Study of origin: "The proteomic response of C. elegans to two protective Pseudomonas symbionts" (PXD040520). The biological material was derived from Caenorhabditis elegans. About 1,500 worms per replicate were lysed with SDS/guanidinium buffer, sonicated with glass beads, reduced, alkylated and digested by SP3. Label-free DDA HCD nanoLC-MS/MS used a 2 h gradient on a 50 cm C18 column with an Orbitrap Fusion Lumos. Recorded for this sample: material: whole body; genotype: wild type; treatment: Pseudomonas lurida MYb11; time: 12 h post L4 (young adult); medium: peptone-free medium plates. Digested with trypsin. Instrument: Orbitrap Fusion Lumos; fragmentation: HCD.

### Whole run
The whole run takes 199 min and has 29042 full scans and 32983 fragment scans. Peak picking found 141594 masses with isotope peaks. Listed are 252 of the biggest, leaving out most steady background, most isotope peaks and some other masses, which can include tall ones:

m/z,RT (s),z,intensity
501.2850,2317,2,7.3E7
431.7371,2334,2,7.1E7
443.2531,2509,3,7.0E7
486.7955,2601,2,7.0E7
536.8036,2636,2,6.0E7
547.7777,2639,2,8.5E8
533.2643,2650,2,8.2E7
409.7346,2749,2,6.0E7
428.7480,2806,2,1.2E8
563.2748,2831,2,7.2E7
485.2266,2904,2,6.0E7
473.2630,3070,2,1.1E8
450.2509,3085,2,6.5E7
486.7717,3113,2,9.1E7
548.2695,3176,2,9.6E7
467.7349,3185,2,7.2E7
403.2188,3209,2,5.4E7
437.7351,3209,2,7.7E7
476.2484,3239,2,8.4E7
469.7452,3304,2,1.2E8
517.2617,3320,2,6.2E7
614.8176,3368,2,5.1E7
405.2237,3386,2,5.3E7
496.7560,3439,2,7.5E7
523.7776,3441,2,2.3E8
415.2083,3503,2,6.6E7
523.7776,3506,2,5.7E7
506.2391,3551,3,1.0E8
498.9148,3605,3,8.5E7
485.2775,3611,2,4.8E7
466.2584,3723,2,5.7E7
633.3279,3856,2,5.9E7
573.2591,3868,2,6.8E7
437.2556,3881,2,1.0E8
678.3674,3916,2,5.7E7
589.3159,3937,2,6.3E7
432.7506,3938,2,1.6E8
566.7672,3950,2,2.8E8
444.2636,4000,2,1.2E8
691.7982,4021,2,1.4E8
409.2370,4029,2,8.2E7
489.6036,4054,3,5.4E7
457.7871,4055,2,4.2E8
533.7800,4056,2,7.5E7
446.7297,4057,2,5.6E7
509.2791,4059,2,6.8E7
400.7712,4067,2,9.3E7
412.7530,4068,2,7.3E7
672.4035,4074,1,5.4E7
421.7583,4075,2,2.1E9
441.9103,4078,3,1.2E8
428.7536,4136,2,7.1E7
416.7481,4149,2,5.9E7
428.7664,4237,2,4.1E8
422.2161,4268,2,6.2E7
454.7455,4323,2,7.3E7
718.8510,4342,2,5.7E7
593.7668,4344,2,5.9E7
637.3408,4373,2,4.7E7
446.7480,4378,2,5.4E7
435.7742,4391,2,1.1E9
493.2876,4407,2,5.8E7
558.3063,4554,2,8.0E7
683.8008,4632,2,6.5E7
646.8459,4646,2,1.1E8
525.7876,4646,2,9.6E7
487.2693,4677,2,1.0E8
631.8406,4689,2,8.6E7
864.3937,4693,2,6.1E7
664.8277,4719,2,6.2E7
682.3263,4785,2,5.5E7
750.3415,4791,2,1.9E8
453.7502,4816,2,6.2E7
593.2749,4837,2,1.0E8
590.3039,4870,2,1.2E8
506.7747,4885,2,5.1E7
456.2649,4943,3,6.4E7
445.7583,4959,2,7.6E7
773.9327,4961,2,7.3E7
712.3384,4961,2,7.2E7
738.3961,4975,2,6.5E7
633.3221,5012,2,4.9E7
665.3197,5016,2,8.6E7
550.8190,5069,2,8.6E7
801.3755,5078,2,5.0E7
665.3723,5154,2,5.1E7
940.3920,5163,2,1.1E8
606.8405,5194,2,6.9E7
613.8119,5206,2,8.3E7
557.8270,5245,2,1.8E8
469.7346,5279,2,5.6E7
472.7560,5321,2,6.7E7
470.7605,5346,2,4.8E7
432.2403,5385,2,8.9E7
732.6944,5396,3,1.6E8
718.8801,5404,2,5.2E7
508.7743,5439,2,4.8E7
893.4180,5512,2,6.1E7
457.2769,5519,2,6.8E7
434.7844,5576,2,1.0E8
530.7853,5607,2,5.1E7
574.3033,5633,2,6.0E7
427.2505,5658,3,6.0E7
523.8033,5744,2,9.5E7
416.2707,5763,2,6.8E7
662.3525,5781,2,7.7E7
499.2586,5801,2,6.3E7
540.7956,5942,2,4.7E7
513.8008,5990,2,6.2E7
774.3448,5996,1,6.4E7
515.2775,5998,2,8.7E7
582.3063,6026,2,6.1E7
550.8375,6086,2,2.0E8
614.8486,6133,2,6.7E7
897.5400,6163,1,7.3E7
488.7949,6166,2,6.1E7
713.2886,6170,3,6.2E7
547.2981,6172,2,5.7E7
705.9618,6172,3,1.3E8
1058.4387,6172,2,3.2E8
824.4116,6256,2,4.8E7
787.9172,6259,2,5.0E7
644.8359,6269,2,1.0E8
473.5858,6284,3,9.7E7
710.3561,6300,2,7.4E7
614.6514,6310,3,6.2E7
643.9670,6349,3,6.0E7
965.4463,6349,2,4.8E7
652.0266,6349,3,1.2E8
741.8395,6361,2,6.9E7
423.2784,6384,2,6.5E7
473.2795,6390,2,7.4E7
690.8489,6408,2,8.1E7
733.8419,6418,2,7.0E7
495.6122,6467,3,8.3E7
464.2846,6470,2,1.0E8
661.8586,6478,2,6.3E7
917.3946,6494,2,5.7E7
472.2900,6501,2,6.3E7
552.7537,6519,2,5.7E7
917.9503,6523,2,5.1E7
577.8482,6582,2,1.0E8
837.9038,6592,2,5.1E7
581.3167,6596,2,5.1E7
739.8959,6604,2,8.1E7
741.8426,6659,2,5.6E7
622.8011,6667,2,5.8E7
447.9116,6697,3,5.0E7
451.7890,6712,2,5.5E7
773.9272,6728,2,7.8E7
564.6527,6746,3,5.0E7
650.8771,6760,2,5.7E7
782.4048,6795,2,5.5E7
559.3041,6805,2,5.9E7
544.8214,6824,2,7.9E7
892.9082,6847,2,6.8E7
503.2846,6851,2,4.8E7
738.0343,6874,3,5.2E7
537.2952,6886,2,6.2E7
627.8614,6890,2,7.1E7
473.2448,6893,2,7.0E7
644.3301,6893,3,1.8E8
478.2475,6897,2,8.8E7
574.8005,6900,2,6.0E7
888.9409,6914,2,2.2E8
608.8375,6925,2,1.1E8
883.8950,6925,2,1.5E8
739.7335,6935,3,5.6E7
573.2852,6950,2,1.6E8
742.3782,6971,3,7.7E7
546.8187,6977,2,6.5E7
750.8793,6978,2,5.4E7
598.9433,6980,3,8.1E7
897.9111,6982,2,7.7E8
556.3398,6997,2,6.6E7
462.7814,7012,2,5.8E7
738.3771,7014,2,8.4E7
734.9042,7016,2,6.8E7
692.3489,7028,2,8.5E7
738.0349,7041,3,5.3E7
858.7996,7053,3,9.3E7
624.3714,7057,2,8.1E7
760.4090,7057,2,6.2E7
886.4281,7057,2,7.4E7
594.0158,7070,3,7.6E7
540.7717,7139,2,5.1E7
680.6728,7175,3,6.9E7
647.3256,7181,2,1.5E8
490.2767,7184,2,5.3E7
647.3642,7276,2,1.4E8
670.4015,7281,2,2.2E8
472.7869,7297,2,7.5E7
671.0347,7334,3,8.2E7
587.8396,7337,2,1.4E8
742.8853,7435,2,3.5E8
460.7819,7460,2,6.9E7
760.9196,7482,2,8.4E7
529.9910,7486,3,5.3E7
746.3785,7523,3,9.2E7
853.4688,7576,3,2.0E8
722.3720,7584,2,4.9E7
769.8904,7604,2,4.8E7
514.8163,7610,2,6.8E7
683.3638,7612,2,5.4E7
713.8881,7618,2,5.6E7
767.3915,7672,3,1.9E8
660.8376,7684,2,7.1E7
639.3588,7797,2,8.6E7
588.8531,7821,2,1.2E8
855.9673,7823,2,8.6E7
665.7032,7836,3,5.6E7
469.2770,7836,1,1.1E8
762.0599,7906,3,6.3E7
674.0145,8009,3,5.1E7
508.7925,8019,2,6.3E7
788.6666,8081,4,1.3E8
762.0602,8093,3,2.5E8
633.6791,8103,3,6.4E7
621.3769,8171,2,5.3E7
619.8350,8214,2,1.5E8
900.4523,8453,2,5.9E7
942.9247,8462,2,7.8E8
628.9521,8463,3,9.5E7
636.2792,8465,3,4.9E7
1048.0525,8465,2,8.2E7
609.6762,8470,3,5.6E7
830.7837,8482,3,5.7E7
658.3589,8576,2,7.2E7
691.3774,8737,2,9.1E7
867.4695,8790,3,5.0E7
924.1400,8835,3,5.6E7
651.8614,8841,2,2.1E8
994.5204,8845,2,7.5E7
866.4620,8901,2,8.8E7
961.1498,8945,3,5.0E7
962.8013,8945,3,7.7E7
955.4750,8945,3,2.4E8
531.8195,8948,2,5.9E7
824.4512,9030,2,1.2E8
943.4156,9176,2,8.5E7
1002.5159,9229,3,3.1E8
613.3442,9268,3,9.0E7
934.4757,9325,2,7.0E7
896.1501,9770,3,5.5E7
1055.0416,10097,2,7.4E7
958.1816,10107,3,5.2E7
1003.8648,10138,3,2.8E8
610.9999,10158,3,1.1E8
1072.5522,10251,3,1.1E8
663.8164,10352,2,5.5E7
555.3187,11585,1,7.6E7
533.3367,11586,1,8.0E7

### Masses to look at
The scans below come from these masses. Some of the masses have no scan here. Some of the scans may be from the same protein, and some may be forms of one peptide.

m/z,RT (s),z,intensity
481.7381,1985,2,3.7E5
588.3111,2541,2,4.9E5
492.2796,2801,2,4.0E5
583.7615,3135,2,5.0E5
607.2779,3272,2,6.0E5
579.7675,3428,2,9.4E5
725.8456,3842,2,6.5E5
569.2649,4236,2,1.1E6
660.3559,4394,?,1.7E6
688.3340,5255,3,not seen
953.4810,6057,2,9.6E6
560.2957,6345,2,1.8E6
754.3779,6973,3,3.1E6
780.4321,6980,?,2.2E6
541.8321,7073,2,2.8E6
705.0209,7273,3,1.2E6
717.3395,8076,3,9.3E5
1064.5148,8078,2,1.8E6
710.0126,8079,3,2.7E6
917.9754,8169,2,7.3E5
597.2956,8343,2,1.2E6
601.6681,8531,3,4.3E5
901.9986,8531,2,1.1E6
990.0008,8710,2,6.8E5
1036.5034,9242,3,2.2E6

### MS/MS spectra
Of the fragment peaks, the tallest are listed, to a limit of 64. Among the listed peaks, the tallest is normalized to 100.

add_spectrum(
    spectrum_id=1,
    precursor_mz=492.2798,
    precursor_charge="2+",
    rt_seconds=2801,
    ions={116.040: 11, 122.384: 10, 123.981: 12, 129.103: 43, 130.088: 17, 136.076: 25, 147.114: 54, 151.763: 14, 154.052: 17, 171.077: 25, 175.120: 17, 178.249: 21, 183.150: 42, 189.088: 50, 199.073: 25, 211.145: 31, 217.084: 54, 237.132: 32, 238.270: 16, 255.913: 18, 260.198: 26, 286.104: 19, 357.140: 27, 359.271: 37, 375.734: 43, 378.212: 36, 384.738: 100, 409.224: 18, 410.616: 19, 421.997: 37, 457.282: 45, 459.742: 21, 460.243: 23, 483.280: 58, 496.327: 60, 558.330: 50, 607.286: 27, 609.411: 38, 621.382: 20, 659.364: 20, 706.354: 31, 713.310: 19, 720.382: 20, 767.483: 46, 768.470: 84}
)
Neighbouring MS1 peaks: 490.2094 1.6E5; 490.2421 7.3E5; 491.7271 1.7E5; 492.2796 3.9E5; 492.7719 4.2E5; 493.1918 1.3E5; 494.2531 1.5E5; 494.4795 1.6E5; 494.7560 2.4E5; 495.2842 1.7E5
Fragment annotation:
y1 +K	147.114
y2 +I	260.198
y3 +V	359.271
y4 +H	496.327
y5 +I	609.411
y7 +SA	767.483
b2 +ES	217.084
y1-H2O	129.103
y1-NH3	130.088
y7-NH3²⁺	375.734
b2-H2O	199.073
b3-H2O	286.104
b4-H2O	357.140
b6-H2O	607.286
b7-H2O	706.354
a2	189.088
prec-H2O²⁺	483.280
int(SAIH)	409.224
What it could be:
1. ESSAIHVIK (prob. 99%)
Source protein: UDP-glucose 6-dehydrogenase (sqv-4, Q19905)

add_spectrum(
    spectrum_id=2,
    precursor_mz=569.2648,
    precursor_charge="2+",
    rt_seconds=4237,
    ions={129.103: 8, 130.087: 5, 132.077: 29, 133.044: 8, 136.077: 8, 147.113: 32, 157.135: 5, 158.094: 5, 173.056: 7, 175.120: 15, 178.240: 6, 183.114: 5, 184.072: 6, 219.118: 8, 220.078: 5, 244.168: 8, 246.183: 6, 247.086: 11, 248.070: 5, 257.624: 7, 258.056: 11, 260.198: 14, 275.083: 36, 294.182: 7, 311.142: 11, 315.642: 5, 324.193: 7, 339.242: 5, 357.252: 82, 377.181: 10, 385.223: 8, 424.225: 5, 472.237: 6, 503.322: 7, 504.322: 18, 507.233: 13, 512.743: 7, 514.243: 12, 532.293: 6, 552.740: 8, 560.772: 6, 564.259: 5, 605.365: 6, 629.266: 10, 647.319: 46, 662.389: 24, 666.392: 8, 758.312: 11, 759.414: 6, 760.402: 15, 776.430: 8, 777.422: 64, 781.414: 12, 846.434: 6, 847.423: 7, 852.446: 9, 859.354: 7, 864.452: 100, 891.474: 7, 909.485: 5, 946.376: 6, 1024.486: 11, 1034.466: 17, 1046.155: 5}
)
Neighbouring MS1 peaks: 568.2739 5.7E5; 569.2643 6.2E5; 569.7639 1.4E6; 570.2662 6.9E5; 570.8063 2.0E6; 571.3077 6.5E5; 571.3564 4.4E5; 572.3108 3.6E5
Fragment annotation:
y1 +K	147.113
y2 +I	260.198
y3 +P	357.252
y4 +F	504.322
y5 +T	605.365
y6 +G	662.389
y7 +N	776.430
b2 +NC(+57.02)	275.083
y1-H2O	129.103
y1-NH3	130.087
y3-H2O	339.242
y5-H2O²⁺	294.182
y7-NH3	759.414
y8-NH3	846.434
b2-NH3	258.056
a2	247.086
imm C(cam)	133.044
What it could be:
1. NC(+57.02)SNGTFPIK (prob. 90%)
Source protein: Eukaryotic translation initiation factor 2 subunit 1 (eif-2alpha, Q9BKU3)

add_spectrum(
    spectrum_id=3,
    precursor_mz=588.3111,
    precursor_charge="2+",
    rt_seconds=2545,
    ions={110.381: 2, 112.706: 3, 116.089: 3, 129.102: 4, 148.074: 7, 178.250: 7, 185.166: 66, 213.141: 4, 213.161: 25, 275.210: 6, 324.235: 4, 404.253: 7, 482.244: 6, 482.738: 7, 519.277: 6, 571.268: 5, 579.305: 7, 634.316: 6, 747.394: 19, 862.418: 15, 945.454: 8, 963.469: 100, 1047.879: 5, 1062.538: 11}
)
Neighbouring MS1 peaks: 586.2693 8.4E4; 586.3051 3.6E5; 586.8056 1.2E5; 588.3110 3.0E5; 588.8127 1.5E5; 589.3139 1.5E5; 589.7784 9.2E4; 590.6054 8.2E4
Fragment annotation:
y2 +KK	275.210
y3 +E	404.253
y4 +D	519.277
y5 +D	634.316
y6 +I	747.394
y7 +D	862.418
y8 +T	963.469
y8²⁺	482.244
y9 +V	1062.538
b2 +IV	213.161
y1-H2O	129.102
y8-H2O	945.454
a2	185.166
prec-H2O²⁺	579.305
What it could be:
1. IVTDIDDEKK (prob. 99%)
Source protein: Eukaryotic translation initiation factor 2 subunit 1 (eif-2alpha, Q9BKU3)

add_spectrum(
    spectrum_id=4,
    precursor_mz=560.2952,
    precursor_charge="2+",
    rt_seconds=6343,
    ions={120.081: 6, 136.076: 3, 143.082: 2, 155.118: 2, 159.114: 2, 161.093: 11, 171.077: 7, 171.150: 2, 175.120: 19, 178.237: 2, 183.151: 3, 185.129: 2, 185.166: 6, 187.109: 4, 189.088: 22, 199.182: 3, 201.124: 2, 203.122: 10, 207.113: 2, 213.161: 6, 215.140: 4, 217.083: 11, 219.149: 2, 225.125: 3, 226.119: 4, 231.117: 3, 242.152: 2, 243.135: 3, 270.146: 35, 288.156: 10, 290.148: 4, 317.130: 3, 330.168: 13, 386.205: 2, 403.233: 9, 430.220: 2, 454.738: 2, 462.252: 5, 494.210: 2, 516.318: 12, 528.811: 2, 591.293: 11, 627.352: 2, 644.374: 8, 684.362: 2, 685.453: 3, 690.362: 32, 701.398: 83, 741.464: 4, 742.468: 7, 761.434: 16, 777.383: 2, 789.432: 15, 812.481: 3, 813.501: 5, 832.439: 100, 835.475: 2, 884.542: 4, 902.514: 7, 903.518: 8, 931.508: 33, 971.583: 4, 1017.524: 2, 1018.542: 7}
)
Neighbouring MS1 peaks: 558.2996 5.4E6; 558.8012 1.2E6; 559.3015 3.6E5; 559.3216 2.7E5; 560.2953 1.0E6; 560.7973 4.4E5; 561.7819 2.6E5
Fragment annotation:
y1 +R	175.120
y2 +D	290.148
y3 +L	403.233
y4 +I	516.318
y5 +Q	644.374
y6 +G	701.398
y7 +M	832.439
y8 +V	931.508
y9 +S	1018.542
b2 +TS	189.088
b3 +V	288.156
y3-NH3	386.205
y5-NH3	627.352
b2-H2O	171.077
b3-H2O	270.146
a2	161.093
int(SV-CO)	159.114
int(SV)	187.109
int(VM-CO)	203.122
int(VM)	231.117
int(QI)	242.152
int(MGQ)	317.130
What it could be:
1. TSVMGQILDR (prob. 99%)
Source protein: PRA1 family protein (praf-3, H2KZJ7)
Probable co-eluting peptide: TDLVVETWR/2 at m/z 559.79, with b2 217.083, b3 330.168, y3 462.252, y4 591.293, y5 690.362, y6 789.432, y7 902.514

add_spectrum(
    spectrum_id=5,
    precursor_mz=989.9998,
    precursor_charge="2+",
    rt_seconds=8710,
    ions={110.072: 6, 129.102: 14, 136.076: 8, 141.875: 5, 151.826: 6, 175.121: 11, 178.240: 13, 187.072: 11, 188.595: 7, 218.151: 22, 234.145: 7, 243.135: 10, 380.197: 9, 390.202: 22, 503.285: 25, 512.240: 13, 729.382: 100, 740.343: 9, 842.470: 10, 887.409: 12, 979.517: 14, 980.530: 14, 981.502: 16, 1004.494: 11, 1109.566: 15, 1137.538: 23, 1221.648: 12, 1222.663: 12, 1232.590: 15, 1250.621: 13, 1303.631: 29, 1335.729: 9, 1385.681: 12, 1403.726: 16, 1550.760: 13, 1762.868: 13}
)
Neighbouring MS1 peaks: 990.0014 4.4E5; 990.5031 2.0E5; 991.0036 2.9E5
Fragment annotation:
y2 +AK	218.151
y4 +GD	390.202
y5 +L	503.285
y7 +PE	729.382
y8 +I	842.470
y9 +H	979.517
y11 +LE	1221.648
b2 +GE	187.072
b10	1137.538
b11 +I	1250.621
y1-H2O	129.102
b7-H2O	740.343
prec-NH3²⁺	981.502
int(EL)	243.135
int(LEH)	380.197
int(PELGD)	512.240
imm H	110.072
What it could be:
1. GELTDELLEHIPELGDAK (prob. 90%)
Source protein: Probable arginine--tRNA ligase, cytoplasmic (rars-1, Q19825)

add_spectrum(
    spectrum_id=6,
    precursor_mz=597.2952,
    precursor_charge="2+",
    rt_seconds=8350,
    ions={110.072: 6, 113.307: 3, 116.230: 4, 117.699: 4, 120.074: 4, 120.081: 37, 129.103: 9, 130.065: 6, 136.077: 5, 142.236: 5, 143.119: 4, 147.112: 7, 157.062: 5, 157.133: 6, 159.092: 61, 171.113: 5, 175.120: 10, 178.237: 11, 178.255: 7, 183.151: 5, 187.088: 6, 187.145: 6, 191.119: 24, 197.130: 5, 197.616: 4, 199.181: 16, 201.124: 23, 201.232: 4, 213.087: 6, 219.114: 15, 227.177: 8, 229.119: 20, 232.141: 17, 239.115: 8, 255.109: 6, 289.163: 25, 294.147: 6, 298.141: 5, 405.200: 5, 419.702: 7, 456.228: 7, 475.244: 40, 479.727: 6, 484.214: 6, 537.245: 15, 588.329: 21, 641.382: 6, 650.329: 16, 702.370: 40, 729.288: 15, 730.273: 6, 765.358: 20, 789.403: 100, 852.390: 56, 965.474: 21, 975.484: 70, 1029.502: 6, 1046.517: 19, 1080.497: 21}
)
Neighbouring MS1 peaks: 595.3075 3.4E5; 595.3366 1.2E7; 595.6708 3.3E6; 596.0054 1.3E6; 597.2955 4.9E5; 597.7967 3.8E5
Fragment annotation:
y1 +R	175.120
y2 +G	232.141
y3 +G	289.163
y4 +W	475.244
y5 +L	588.329
y6 +N	702.370
y7 +S	789.403
y8 +W	975.484
y9 +A	1046.517
b2 +FA	219.114
y8-NH3²⁺	479.727
y9-NH3	1029.502
a2	191.119
imm F	120.081
imm W	159.092
What it could be:
1. FAWSNLWGGR (prob. 99%)
Source protein: Cytochrome b-c1 complex subunit 7 (CELE_T02H6.11, Q9N5E4)

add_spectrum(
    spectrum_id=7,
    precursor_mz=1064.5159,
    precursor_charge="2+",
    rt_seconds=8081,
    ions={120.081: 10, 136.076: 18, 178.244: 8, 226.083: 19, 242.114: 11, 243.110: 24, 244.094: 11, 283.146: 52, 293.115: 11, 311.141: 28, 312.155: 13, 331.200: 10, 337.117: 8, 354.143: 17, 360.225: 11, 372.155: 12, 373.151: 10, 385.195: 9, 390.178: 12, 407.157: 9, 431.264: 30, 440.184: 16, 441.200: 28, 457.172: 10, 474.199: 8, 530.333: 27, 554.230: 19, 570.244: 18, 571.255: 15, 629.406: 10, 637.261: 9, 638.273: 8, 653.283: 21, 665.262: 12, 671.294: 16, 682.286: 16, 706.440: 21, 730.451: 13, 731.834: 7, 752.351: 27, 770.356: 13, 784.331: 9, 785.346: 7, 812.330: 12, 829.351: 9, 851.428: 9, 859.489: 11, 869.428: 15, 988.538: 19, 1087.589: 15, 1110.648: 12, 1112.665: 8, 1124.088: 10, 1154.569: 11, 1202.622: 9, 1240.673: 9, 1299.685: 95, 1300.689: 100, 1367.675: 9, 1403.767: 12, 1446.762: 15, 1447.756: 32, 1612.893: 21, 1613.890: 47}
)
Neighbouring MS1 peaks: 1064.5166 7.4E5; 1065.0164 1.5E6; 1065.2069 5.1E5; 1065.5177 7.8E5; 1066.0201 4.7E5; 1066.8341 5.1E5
Fragment annotation:
y3 +NVK	360.225
y4 +A	431.264
y5 +V	530.333
y6 +V	629.406
y7 +T	730.451
y8 +E	859.489
y9 +E	988.538
y10 +V	1087.589
y11 +D	1202.622
y12 +P	1299.685
y13 +F	1446.762
b2 +FY	311.141
b3 +E	440.184
b4 +N	554.230
b5 +Q	682.286
b6 +F	829.351
b5-NH3	665.262
b6-NH3	812.330
a2	283.146
int(PDV)	312.155
int(ENQ-H2O)	354.143
int(ENQ)	372.155
int(NQF)	390.178
int(YEN)	407.157
int(PDVE)	441.200
int(PDVEE)	570.244
int(PDVEET)	671.294
imm F	120.081
imm Y	136.076
y12+i	1300.689
What it could be:
1. FYENQFPDVEETVVANVK (prob. 99%)
Source protein: Eukaryotic translation initiation factor 2 subunit 1 (eif-2alpha, Q9BKU3)

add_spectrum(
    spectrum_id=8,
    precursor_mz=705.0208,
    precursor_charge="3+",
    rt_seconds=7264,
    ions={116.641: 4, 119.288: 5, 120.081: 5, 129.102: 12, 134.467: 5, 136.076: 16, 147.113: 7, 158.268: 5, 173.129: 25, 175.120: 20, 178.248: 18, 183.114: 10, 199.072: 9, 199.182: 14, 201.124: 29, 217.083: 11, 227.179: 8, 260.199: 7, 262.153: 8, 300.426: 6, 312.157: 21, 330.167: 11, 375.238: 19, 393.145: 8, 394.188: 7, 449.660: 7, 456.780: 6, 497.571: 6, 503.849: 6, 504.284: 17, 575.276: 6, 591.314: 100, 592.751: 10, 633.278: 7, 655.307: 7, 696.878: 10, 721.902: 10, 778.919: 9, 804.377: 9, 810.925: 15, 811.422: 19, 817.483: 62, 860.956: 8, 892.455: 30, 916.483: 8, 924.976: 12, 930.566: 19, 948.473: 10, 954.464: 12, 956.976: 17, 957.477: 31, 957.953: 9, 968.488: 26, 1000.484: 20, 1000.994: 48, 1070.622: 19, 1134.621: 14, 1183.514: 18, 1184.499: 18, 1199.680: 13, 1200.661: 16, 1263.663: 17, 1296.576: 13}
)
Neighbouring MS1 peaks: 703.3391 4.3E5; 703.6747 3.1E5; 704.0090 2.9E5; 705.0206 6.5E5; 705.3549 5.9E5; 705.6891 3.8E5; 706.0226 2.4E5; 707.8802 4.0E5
Fragment annotation:
y1 +R	175.120
y2 +S	262.153
y3 +L	375.238
y4 +E	504.284
y5 +S	591.314
y7 +LL	817.483
y8 +I	930.566
y10 +GM(+15.99)	1134.621
y11 +E	1263.663
y14²⁺ +NDK	810.925
y15²⁺ +Y	892.455
y16²⁺ +E	956.976
y17²⁺ +S	1000.484
b2 +LS	201.124
b3 +E	330.167
b10	1183.514
b11 +I	1296.576
y8-H2O²⁺	456.780
y10-CH4SO	1070.622
y14-CH4SO²⁺	778.919
y16-CH4SO²⁺	924.976
y16-NH3²⁺	948.473
y17-CH4SO²⁺	968.488
b2-H2O	183.114
b3-H2O	312.157
a2	173.129
int(SE-H2O)	199.072
int(IL-CO)	199.182
int(SE)	217.083
int(IL)	227.179
int(YND)	393.145
imm Y	136.076
y14²⁺+i	811.422
y16²⁺+i	957.477
What it could be:
1. LSEYNDKEGM(+15.99)ILLSELSR (prob. 99%)
Source protein: Eukaryotic translation initiation factor 2 subunit 1 (eif-2alpha, Q9BKU3)

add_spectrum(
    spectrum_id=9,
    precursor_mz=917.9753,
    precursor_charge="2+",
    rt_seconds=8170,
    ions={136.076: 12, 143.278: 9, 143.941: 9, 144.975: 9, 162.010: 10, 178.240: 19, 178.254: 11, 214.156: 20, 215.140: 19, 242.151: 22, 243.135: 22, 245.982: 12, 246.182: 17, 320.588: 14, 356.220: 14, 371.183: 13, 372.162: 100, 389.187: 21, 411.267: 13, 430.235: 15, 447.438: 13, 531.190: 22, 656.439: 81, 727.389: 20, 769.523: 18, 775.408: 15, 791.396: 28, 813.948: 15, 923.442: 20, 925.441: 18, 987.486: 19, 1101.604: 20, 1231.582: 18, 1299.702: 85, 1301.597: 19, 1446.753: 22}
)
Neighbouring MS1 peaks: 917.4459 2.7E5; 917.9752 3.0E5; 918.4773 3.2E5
Fragment annotation:
y2 +VK	246.182
y6	656.439
y7 +I	769.523
y10 +GC(+57.02)D	1101.604
y12 +PT	1299.702
b2 +QI	242.151
b3 +M(+15.99)	389.187
b3-NH3	372.162
a2	214.156
int(LT)	215.140
int(PTGC(+57.02)D)	531.190
What it could be:
1. QIM(+15.99)FPTGC(+57.02)DIPLTVVK (prob. 90%)
Source protein: Probable arginine--tRNA ligase, cytoplasmic (rars-1, Q19825)

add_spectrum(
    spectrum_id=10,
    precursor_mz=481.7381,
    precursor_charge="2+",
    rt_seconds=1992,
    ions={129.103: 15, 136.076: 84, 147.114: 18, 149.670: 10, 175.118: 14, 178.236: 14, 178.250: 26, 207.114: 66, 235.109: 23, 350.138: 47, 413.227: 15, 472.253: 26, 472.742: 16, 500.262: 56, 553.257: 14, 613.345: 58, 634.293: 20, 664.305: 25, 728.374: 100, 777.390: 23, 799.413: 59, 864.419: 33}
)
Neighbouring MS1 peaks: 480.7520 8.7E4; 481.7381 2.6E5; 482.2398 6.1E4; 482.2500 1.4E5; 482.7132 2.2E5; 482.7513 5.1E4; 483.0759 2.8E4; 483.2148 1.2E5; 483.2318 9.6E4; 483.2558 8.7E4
Fragment annotation:
y1 +R	175.118
y3 +HT	413.227
y4 +S	500.262
y5 +L	613.345
y6 +D	728.374
y7 +A	799.413
b2 +YA	235.109
b3 +D	350.138
a2	207.114
prec-H2O²⁺	472.742
imm Y	136.076
What it could be:
1. YADLSHTR (prob. 99%)
Source protein: Probable arginine--tRNA ligase, cytoplasmic (rars-1, Q19825)

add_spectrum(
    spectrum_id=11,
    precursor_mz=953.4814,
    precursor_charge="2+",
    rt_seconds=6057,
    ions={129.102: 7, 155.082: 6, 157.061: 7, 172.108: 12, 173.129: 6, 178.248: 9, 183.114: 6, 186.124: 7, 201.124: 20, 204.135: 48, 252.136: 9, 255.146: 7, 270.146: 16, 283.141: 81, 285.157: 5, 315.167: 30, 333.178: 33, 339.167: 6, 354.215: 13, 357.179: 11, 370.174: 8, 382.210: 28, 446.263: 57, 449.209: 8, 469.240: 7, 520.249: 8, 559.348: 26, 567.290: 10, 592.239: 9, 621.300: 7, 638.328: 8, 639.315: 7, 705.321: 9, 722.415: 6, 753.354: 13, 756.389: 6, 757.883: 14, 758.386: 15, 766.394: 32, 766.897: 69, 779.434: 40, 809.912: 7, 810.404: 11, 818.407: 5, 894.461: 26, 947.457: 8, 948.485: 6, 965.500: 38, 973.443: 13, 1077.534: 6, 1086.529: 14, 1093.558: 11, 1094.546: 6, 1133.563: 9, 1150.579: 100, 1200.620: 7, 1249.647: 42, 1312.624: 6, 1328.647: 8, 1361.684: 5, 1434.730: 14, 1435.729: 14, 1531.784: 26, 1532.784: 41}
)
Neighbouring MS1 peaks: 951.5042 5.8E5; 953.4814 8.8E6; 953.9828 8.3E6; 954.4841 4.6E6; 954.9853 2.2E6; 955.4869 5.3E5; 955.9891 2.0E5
Fragment annotation: none
What it could be: no confident match

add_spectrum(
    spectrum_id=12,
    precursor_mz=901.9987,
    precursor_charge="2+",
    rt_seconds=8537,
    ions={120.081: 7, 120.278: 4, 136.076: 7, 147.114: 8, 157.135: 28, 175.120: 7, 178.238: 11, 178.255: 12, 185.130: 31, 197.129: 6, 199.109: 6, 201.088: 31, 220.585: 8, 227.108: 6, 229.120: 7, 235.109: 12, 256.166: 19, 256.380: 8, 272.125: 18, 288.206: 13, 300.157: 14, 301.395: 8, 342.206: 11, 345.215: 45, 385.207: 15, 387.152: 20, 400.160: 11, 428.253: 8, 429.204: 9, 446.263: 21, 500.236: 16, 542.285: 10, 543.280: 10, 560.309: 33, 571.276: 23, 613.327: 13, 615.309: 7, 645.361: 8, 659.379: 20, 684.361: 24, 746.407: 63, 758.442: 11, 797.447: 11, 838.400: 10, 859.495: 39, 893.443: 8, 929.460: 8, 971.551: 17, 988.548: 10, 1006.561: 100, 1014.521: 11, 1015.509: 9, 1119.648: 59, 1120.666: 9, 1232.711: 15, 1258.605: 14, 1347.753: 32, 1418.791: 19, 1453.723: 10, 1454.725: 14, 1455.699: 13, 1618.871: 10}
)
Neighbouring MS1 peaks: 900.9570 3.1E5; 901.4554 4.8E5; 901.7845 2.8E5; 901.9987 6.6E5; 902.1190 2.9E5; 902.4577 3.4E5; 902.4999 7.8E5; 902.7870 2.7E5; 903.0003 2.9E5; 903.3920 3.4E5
Fragment annotation:
y1 +K	147.114
y3 +PT	345.215
y4 +T	446.263
y5 +N	560.309
y6 +V	659.379
y7 +S	746.407
y8 +I	859.495
y9 +F	1006.561
y10 +I	1119.648
y12 +DL	1347.753
y13 +A	1418.791
y15 +AE	1618.871
b2 +AI	185.130
b3 +A	256.166
b4 +E	385.207
b6 +AD	571.276
b7 +L	684.361
b8 +I	797.447
y4-H2O	428.253
y5-NH3	543.280
y9-H2O	988.548
a2	157.135
int(TP)	199.109
int(AE)	201.088
int(DL)	229.120
int(AEA)	272.125
int(ADL)	300.157
int(DLI)	342.206
int(AEAD)	387.152
int(EADL)	429.204
imm F	120.081
What it could be:
1. AIAEADLIFISVNTPTK (prob. 99%)
Source protein: UDP-glucose 6-dehydrogenase (sqv-4, Q19905)

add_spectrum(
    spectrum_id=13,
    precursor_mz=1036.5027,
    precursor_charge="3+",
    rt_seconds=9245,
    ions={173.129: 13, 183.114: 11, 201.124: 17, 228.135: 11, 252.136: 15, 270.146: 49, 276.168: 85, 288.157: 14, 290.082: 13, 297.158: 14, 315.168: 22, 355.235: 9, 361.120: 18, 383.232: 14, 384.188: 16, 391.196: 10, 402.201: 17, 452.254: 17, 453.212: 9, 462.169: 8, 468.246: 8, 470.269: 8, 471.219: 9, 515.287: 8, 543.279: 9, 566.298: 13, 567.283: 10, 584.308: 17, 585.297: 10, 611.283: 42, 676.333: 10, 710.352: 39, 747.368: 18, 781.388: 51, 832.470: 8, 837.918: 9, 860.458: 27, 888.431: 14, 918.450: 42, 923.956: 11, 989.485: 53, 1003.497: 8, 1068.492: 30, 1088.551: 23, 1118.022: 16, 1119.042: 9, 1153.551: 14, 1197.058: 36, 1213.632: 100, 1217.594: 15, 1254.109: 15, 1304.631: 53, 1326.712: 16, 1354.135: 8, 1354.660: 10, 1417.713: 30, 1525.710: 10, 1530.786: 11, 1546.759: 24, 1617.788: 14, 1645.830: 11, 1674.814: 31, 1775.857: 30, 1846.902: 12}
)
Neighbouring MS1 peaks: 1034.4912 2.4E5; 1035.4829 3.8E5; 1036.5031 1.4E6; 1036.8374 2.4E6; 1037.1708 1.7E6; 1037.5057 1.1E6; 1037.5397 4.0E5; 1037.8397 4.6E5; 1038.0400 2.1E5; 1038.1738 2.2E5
Fragment annotation:
y2 +TR	276.168
y3 +D	391.196
y5 +GY	611.283
y6 +V	710.352
y7 +A	781.388
y8 +H	918.450
y9 +A	989.485
y10 +V	1088.551
y11 +E	1217.594
y12 +S	1304.631
y13 +I	1417.713
y14 +E	1546.759
y15 +A	1617.788
y16 +G	1674.814
y16²⁺	837.918
y17 +T	1775.857
y17²⁺	888.431
y18 +A	1846.902
y18²⁺	923.956
y20²⁺ +C(+57.02)E	1068.492
y21²⁺ +V	1118.022
y22²⁺ +A	1153.551
y23²⁺ +S	1197.058
y26²⁺ +NSI	1354.135
b2 +IS	201.124
b3 +S	288.157
b5 +IN	515.287
b2-H2O	183.114
b3-H2O	270.146
b4-H2O	383.232
b6-H2O	584.308
b6-NH3	585.297
a2	173.129
int(IN)	228.135
int(C(+57.02)E)	290.082
int(SIN-H2O)	297.158
int(SIN)	315.168
int(C(+57.02)EA)	361.120
int(SSIN)	402.201
int(C(+57.02)EAT)	462.169
What it could be:
1. ISSINSISAVC(+57.02)EATGAEISEVAHAVGYDTR (prob. 99%)
Source protein: UDP-glucose 6-dehydrogenase (sqv-4, Q19905)

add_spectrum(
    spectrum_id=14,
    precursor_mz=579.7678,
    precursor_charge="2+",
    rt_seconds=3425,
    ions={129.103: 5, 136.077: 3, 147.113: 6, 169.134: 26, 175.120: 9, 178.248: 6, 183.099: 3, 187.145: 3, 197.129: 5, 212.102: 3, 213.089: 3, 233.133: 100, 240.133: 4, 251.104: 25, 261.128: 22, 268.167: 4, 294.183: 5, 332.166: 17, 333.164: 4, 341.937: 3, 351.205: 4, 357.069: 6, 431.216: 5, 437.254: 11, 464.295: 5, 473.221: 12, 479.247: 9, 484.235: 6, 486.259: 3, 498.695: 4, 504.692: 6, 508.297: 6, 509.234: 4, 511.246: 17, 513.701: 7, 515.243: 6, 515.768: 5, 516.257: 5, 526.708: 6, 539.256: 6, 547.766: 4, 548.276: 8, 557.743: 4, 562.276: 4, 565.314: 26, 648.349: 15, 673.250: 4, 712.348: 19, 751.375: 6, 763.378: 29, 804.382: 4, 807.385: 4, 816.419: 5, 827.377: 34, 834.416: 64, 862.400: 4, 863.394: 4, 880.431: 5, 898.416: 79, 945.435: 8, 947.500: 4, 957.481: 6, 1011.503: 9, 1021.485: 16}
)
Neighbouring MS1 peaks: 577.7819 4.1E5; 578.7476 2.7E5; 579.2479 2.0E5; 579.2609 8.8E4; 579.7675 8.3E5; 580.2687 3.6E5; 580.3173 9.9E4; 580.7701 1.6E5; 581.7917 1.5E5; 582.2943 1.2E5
Fragment annotation:
y1 +R	175.120
y3 +YV	437.254
y5 +GA	565.314
y6 +M(+15.99)	712.348
y7 +D	827.377
y8 +A	898.416
y9 +I	1011.503
b2 +M(+15.99)I	261.128
b3 +A	332.166
y6-CH4SO	648.349
y7-CH4SO	763.378
y8-CH4SO	834.416
y9-CH4SO	947.500
b2-CH4SO	197.129
b3-CH4SO	268.167
a2	233.133
imm Y	136.077
What it could be:
1. M(+15.99)IADM(+15.99)GAYVR (prob. 99%)
Source protein: Eukaryotic translation initiation factor 2 subunit 1 (eif-2alpha, Q9BKU3)

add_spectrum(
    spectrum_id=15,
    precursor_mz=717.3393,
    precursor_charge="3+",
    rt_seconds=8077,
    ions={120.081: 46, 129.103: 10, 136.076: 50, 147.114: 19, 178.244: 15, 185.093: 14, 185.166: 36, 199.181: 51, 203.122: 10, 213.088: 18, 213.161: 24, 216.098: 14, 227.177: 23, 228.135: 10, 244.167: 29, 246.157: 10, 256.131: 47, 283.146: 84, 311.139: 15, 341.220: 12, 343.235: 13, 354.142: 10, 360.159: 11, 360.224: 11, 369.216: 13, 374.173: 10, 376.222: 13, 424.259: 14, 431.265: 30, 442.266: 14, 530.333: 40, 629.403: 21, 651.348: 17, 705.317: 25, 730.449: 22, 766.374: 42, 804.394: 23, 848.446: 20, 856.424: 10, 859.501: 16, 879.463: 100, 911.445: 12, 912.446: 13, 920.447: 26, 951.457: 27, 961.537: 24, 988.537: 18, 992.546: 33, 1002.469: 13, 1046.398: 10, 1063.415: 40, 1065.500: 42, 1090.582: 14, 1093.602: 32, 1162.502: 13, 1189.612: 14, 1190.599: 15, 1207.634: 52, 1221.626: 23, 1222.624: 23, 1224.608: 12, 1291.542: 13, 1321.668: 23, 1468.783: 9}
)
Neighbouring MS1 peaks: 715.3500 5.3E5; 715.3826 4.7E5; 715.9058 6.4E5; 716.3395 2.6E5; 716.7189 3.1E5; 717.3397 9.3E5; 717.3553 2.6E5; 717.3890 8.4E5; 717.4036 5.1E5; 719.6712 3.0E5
Against scan 7, this peptide measures about 21.98 Da heavier. Shared peaks include scan 7's b2, y3, y4, y5, y6, y7, y8 and y9. Shifted by that mass: that scan's y11 to 1224.608, y12 to 1321.668.
Fragment annotation:
y1 +K	147.114
y3 +NV	360.224
y4 +A	431.265
y5 +V	530.333
y6 +V	629.403
y7 +T	730.449
y8 +E	859.501
y9 +E	988.537
y11 +D(+21.98)V	1224.608
y12 +P	1321.668
y16²⁺	920.447
b2 +FY	311.139
b8	1063.415
b9 +V	1162.502
b10 +E	1291.542
y1-H2O	129.103
y16-H2O²⁺	911.445
b8-NH3	1046.398
a2	283.146
imm F	120.081
imm Y	136.076
What it could be:
1. FYENQFPDVEETVVANVK with a sodium ion in place of a proton (+21.982 Da) (unlocalised) (prob. 90%)
Source protein: Eukaryotic translation initiation factor 2 subunit 1 (eif-2alpha, Q9BKU3)

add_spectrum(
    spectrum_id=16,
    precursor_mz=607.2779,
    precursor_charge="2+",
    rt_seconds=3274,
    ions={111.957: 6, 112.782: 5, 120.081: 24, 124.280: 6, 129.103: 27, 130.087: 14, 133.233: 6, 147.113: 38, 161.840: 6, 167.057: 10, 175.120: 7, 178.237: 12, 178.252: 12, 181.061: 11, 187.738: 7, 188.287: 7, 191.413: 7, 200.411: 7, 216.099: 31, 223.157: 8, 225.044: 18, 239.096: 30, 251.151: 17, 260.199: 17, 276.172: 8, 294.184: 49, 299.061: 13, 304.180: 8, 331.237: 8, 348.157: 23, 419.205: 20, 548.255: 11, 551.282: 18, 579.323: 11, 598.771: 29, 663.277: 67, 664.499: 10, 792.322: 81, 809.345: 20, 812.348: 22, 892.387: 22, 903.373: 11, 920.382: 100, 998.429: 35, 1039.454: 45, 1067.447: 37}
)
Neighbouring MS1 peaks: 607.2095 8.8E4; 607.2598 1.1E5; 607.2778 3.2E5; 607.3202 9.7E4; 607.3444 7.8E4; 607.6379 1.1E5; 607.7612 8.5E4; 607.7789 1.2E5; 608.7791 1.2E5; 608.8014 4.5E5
Fragment annotation:
y1 +K	147.113
y2 +F	294.184
y4 +EQ	551.282
b2 +RF	304.180
b3 +D	419.205
b4 +E	548.255
b5 +D	663.277
b6 +E	792.322
b7 +Q	920.382
b8 +F	1067.447
y1-H2O	129.103
y1-NH3	130.087
y2-H2O	276.172
y7-H2O	892.387
y8-H2O	1039.454
prec-NH3²⁺	598.771
imm F	120.081
What it could be:
1. RFDEDEQFK (prob. 99%)
Source protein: Probable arginine--tRNA ligase, cytoplasmic (rars-1, Q19825)

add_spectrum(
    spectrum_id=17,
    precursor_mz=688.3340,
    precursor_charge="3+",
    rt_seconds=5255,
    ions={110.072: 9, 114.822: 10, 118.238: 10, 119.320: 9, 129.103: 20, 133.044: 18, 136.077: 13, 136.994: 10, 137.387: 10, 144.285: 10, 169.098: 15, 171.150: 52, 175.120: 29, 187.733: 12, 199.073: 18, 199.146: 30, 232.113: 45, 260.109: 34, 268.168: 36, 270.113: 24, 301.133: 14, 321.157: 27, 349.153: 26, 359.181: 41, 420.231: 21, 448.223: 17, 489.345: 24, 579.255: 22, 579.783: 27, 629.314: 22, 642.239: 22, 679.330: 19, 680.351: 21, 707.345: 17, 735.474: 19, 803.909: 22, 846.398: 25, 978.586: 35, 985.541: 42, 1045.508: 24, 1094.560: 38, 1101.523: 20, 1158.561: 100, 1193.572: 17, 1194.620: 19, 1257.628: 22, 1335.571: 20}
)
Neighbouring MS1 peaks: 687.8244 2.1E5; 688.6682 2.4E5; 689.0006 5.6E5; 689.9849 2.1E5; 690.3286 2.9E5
Fragment annotation:
y7	846.398
y10 +GPT	1101.523
y11 +G	1158.561
y11²⁺	579.783
y12 +V	1257.628
y12²⁺	629.314
b2 +VV	199.146
b3 +C(+57.02)	359.181
y1-H2O	129.103
y11-CH4SO	1094.560
a2	171.150
int(GAGY)	349.153
imm H	110.072
imm C(cam)	133.044
imm Y	136.077
What it could be:
1. VVC(+57.02)VGAGYVGGPTC(+57.02)AM(+15.99)IAHK (prob. 90%)
Source protein: UDP-glucose 6-dehydrogenase (sqv-4, Q19905)

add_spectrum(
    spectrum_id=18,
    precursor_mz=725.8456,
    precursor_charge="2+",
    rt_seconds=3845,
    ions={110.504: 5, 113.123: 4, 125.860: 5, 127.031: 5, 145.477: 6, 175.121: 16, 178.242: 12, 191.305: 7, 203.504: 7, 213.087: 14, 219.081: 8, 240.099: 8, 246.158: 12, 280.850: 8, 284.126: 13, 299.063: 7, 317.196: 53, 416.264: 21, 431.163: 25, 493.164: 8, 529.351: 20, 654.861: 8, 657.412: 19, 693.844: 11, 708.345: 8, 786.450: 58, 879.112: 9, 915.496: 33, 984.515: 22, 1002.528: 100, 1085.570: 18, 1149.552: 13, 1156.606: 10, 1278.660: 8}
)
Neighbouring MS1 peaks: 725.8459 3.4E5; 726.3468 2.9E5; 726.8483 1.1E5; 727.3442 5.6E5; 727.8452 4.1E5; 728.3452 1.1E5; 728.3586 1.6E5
Fragment annotation:
y1 +R	175.121
y2 +A	246.158
y3 +A	317.196
y4 +V	416.264
y5 +L	529.351
y6 +Q	657.412
y7 +E	786.450
y8 +E	915.496
y9 +S	1002.528
y9-H2O	984.515
y10-CH4SO	1085.570
y11-CH4SO	1156.606
b2-H2O	213.087
b3-H2O	284.126
b4-H2O	431.163
int(AM(+15.99))	219.081
int(M(+15.99)SEE)	493.164
What it could be:
1. ETAM(+15.99)SEEQLVAAR (prob. 99%)
Source protein: Probable arginine--tRNA ligase, cytoplasmic (rars-1, Q19825)

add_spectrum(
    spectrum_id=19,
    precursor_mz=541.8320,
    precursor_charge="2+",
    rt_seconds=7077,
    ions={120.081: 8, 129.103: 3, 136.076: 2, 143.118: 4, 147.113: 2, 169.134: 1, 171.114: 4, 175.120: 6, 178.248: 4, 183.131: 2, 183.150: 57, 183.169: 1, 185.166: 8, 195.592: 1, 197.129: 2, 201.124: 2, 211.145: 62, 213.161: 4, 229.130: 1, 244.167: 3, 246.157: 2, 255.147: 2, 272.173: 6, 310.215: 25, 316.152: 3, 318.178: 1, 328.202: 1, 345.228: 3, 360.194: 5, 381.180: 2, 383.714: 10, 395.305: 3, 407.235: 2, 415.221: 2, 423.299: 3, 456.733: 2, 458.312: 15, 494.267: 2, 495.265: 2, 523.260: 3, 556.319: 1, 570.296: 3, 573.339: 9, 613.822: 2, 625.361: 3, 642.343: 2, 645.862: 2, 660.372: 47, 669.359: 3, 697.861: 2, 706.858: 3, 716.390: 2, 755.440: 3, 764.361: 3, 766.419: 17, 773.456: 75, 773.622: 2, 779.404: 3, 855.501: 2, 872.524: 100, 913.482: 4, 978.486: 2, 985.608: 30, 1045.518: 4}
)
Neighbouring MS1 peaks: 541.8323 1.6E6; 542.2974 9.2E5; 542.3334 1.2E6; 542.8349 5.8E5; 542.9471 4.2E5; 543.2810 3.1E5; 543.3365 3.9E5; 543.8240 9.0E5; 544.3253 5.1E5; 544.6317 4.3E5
Fragment annotation:
y1 +R	175.120
y2 +A	246.157
y3 +V	345.228
y4 +I	458.312
y5 +D	573.339
y6 +S	660.372
y7 +L	773.456
y8 +V	872.524
y9 +L	985.608
b2 +PL	211.145
b3 +V	310.215
b4 +L	423.299
b6 +SD	625.361
y2-NH3	229.130
y3-NH3	328.202
y7-H2O	755.440
y8-NH3	855.501
a2	183.150
a4	395.305
int(VA-CO)	143.118
int(VA)	171.114
int(LV-CO)	185.166
int(LS)	201.124
int(LV)	213.161
int(LSD)	316.152
int(VLSD)	415.221
What it could be:
1. PLVLSDIVAR (prob. 90%)
Source protein: Clustered mitochondria protein homolog (clu-1, P34466)

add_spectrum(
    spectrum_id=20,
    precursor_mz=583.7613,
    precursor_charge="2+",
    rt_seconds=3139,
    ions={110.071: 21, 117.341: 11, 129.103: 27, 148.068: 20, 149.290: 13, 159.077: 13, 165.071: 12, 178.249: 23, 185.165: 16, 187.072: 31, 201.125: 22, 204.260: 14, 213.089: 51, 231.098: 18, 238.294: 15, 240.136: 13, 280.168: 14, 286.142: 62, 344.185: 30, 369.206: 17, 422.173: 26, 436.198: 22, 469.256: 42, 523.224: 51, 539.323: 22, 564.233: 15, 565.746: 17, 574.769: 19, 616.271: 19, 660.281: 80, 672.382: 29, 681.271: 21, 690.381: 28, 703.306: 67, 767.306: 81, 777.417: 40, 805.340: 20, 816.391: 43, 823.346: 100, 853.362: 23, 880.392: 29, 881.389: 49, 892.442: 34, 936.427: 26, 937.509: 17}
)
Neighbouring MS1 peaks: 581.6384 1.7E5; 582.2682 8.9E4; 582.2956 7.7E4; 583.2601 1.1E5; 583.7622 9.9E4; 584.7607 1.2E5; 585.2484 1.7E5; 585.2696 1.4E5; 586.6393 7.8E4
Fragment annotation:
y3 +C(+57.02)DK	422.173
y4 +T	523.224
y5 +H	660.281
y6 +Y	823.346
y7 +L	936.427
b2 +(+42.01)-ST	231.098
b3 +L	344.185
y1-H2O	129.103
y6-H2O	805.340
b2-H2O	213.089
prec-H2O²⁺	574.769
imm H	110.071
What it could be:
1. (+42.01)-STLYHTC(+57.02)DK (prob. 99%)
Source protein: Probable oligoribonuclease (C08B6.8, Q17819)

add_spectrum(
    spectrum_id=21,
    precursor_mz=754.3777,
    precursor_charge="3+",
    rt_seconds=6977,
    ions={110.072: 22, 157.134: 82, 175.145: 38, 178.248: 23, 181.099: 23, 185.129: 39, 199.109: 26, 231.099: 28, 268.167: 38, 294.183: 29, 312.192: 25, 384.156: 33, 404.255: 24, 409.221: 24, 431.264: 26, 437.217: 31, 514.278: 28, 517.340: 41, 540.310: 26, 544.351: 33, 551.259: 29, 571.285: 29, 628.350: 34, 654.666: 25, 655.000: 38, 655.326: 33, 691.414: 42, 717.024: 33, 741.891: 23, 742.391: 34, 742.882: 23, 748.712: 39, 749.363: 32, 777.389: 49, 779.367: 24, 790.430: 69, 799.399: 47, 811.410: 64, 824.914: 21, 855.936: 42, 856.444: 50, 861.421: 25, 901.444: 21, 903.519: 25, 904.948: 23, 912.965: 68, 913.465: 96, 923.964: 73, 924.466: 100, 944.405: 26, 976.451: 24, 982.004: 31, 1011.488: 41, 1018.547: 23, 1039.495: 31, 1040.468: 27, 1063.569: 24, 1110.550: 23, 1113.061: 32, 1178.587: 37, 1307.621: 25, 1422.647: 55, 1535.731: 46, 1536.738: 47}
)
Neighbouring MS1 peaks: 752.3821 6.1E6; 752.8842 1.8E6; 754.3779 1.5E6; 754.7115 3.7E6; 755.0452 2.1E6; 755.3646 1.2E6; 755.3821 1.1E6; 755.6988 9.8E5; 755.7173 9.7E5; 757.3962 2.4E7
Fragment annotation:
y3 +KEK	404.255
y4 +I	517.340
y7 +SAD	790.430
y8 +I	903.519
y9 +D	1018.547
y10 +C(+57.02)	1178.587
y11 +E	1307.621
y12 +D	1422.647
y13 +L	1535.731
y14²⁺ +I	824.914
y16²⁺ +PT	923.964
b2 +AI	185.129
b3-H2O	268.167
a2	157.134
prec-NH3³⁺	748.712
int(PTI-H2O)	294.183
int(PTI)	312.192
int(PTILD)	540.310
y16²⁺+i	924.466
y13+i	1536.738
What it could be:
1. AITEPTILDEC(+57.02)DISADIKEK (prob. 99%)
Source protein: Eukaryotic translation initiation factor 2 subunit 1 (eif-2alpha, Q9BKU3)

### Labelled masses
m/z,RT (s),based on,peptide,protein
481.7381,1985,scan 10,YADLSHTR,rars-1
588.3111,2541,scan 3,IVTDIDDEKK,eif-2alpha
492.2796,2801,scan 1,ESSAIHVIK,sqv-4
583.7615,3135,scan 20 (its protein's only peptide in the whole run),(+42.01)-STLYHTC(+57.02)DK,C08B6.8 (rests on one peptide)
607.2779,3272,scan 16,RFDEDEQFK,rars-1
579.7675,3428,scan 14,M(+15.99)IADM(+15.99)GAYVR,eif-2alpha
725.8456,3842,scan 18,ETAM(+15.99)SEEQLVAAR,rars-1
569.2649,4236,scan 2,NC(+57.02)SNGTFPIK,eif-2alpha
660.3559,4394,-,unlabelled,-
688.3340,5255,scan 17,VVC(+57.02)VGAGYVGGPTC(+57.02)AM(+15.99)IAHK,sqv-4
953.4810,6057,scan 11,unlabelled,-
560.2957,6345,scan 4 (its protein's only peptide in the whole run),TSVMGQILDR,praf-3 (rests on one peptide)
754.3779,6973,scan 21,AITEPTILDEC(+57.02)DISADIKEK,eif-2alpha
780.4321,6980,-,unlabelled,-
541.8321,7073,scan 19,PLVLSDIVAR,clu-1
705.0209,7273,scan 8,LSEYNDKEGM(+15.99)ILLSELSR,eif-2alpha
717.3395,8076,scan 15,FYENQFPDVEETVVANVK with a sodium ion in place of a proton (+21.982 Da) (unlocalised),eif-2alpha
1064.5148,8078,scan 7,FYENQFPDVEETVVANVK,eif-2alpha
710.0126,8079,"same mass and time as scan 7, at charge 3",FYENQFPDVEETVVANVK,eif-2alpha
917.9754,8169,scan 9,QIM(+15.99)FPTGC(+57.02)DIPLTVVK,rars-1
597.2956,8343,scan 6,FAWSNLWGGR,Cytochrome b-c1 complex subunit 7 (Q9N5E4)
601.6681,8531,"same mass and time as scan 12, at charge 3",AIAEADLIFISVNTPTK,sqv-4
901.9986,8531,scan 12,AIAEADLIFISVNTPTK,sqv-4
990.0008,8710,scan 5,GELTDELLEHIPELGDAK,rars-1
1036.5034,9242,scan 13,ISSINSISAVC(+57.02)EATGAEISEVAHAVGYDTR,sqv-4

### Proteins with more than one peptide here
- Scans 1, 12, 13 and 17: 4 peptides of UDP-glucose 6-dehydrogenase (sqv-4, Q19905). These scans cover residues 12-31, 83-99, 238-267 and 354-362 of its 481 residues.
- Scans 2, 3, 7, 8, 14, 15 and 21: 6 peptides of Eukaryotic translation initiation factor 2 subunit 1 (eif-2alpha, Q9BKU3). These scans cover residues 5-50, 152-171, 213-222 and 273-282 of its 342 residues.
- Scans 5, 9, 10, 16 and 18: 5 peptides of Probable arginine--tRNA ligase, cytoplasmic (rars-1, Q19825). These scans cover residues 34-51, 331-339, 416-431, 537-549 and 559-566 of its 713 residues.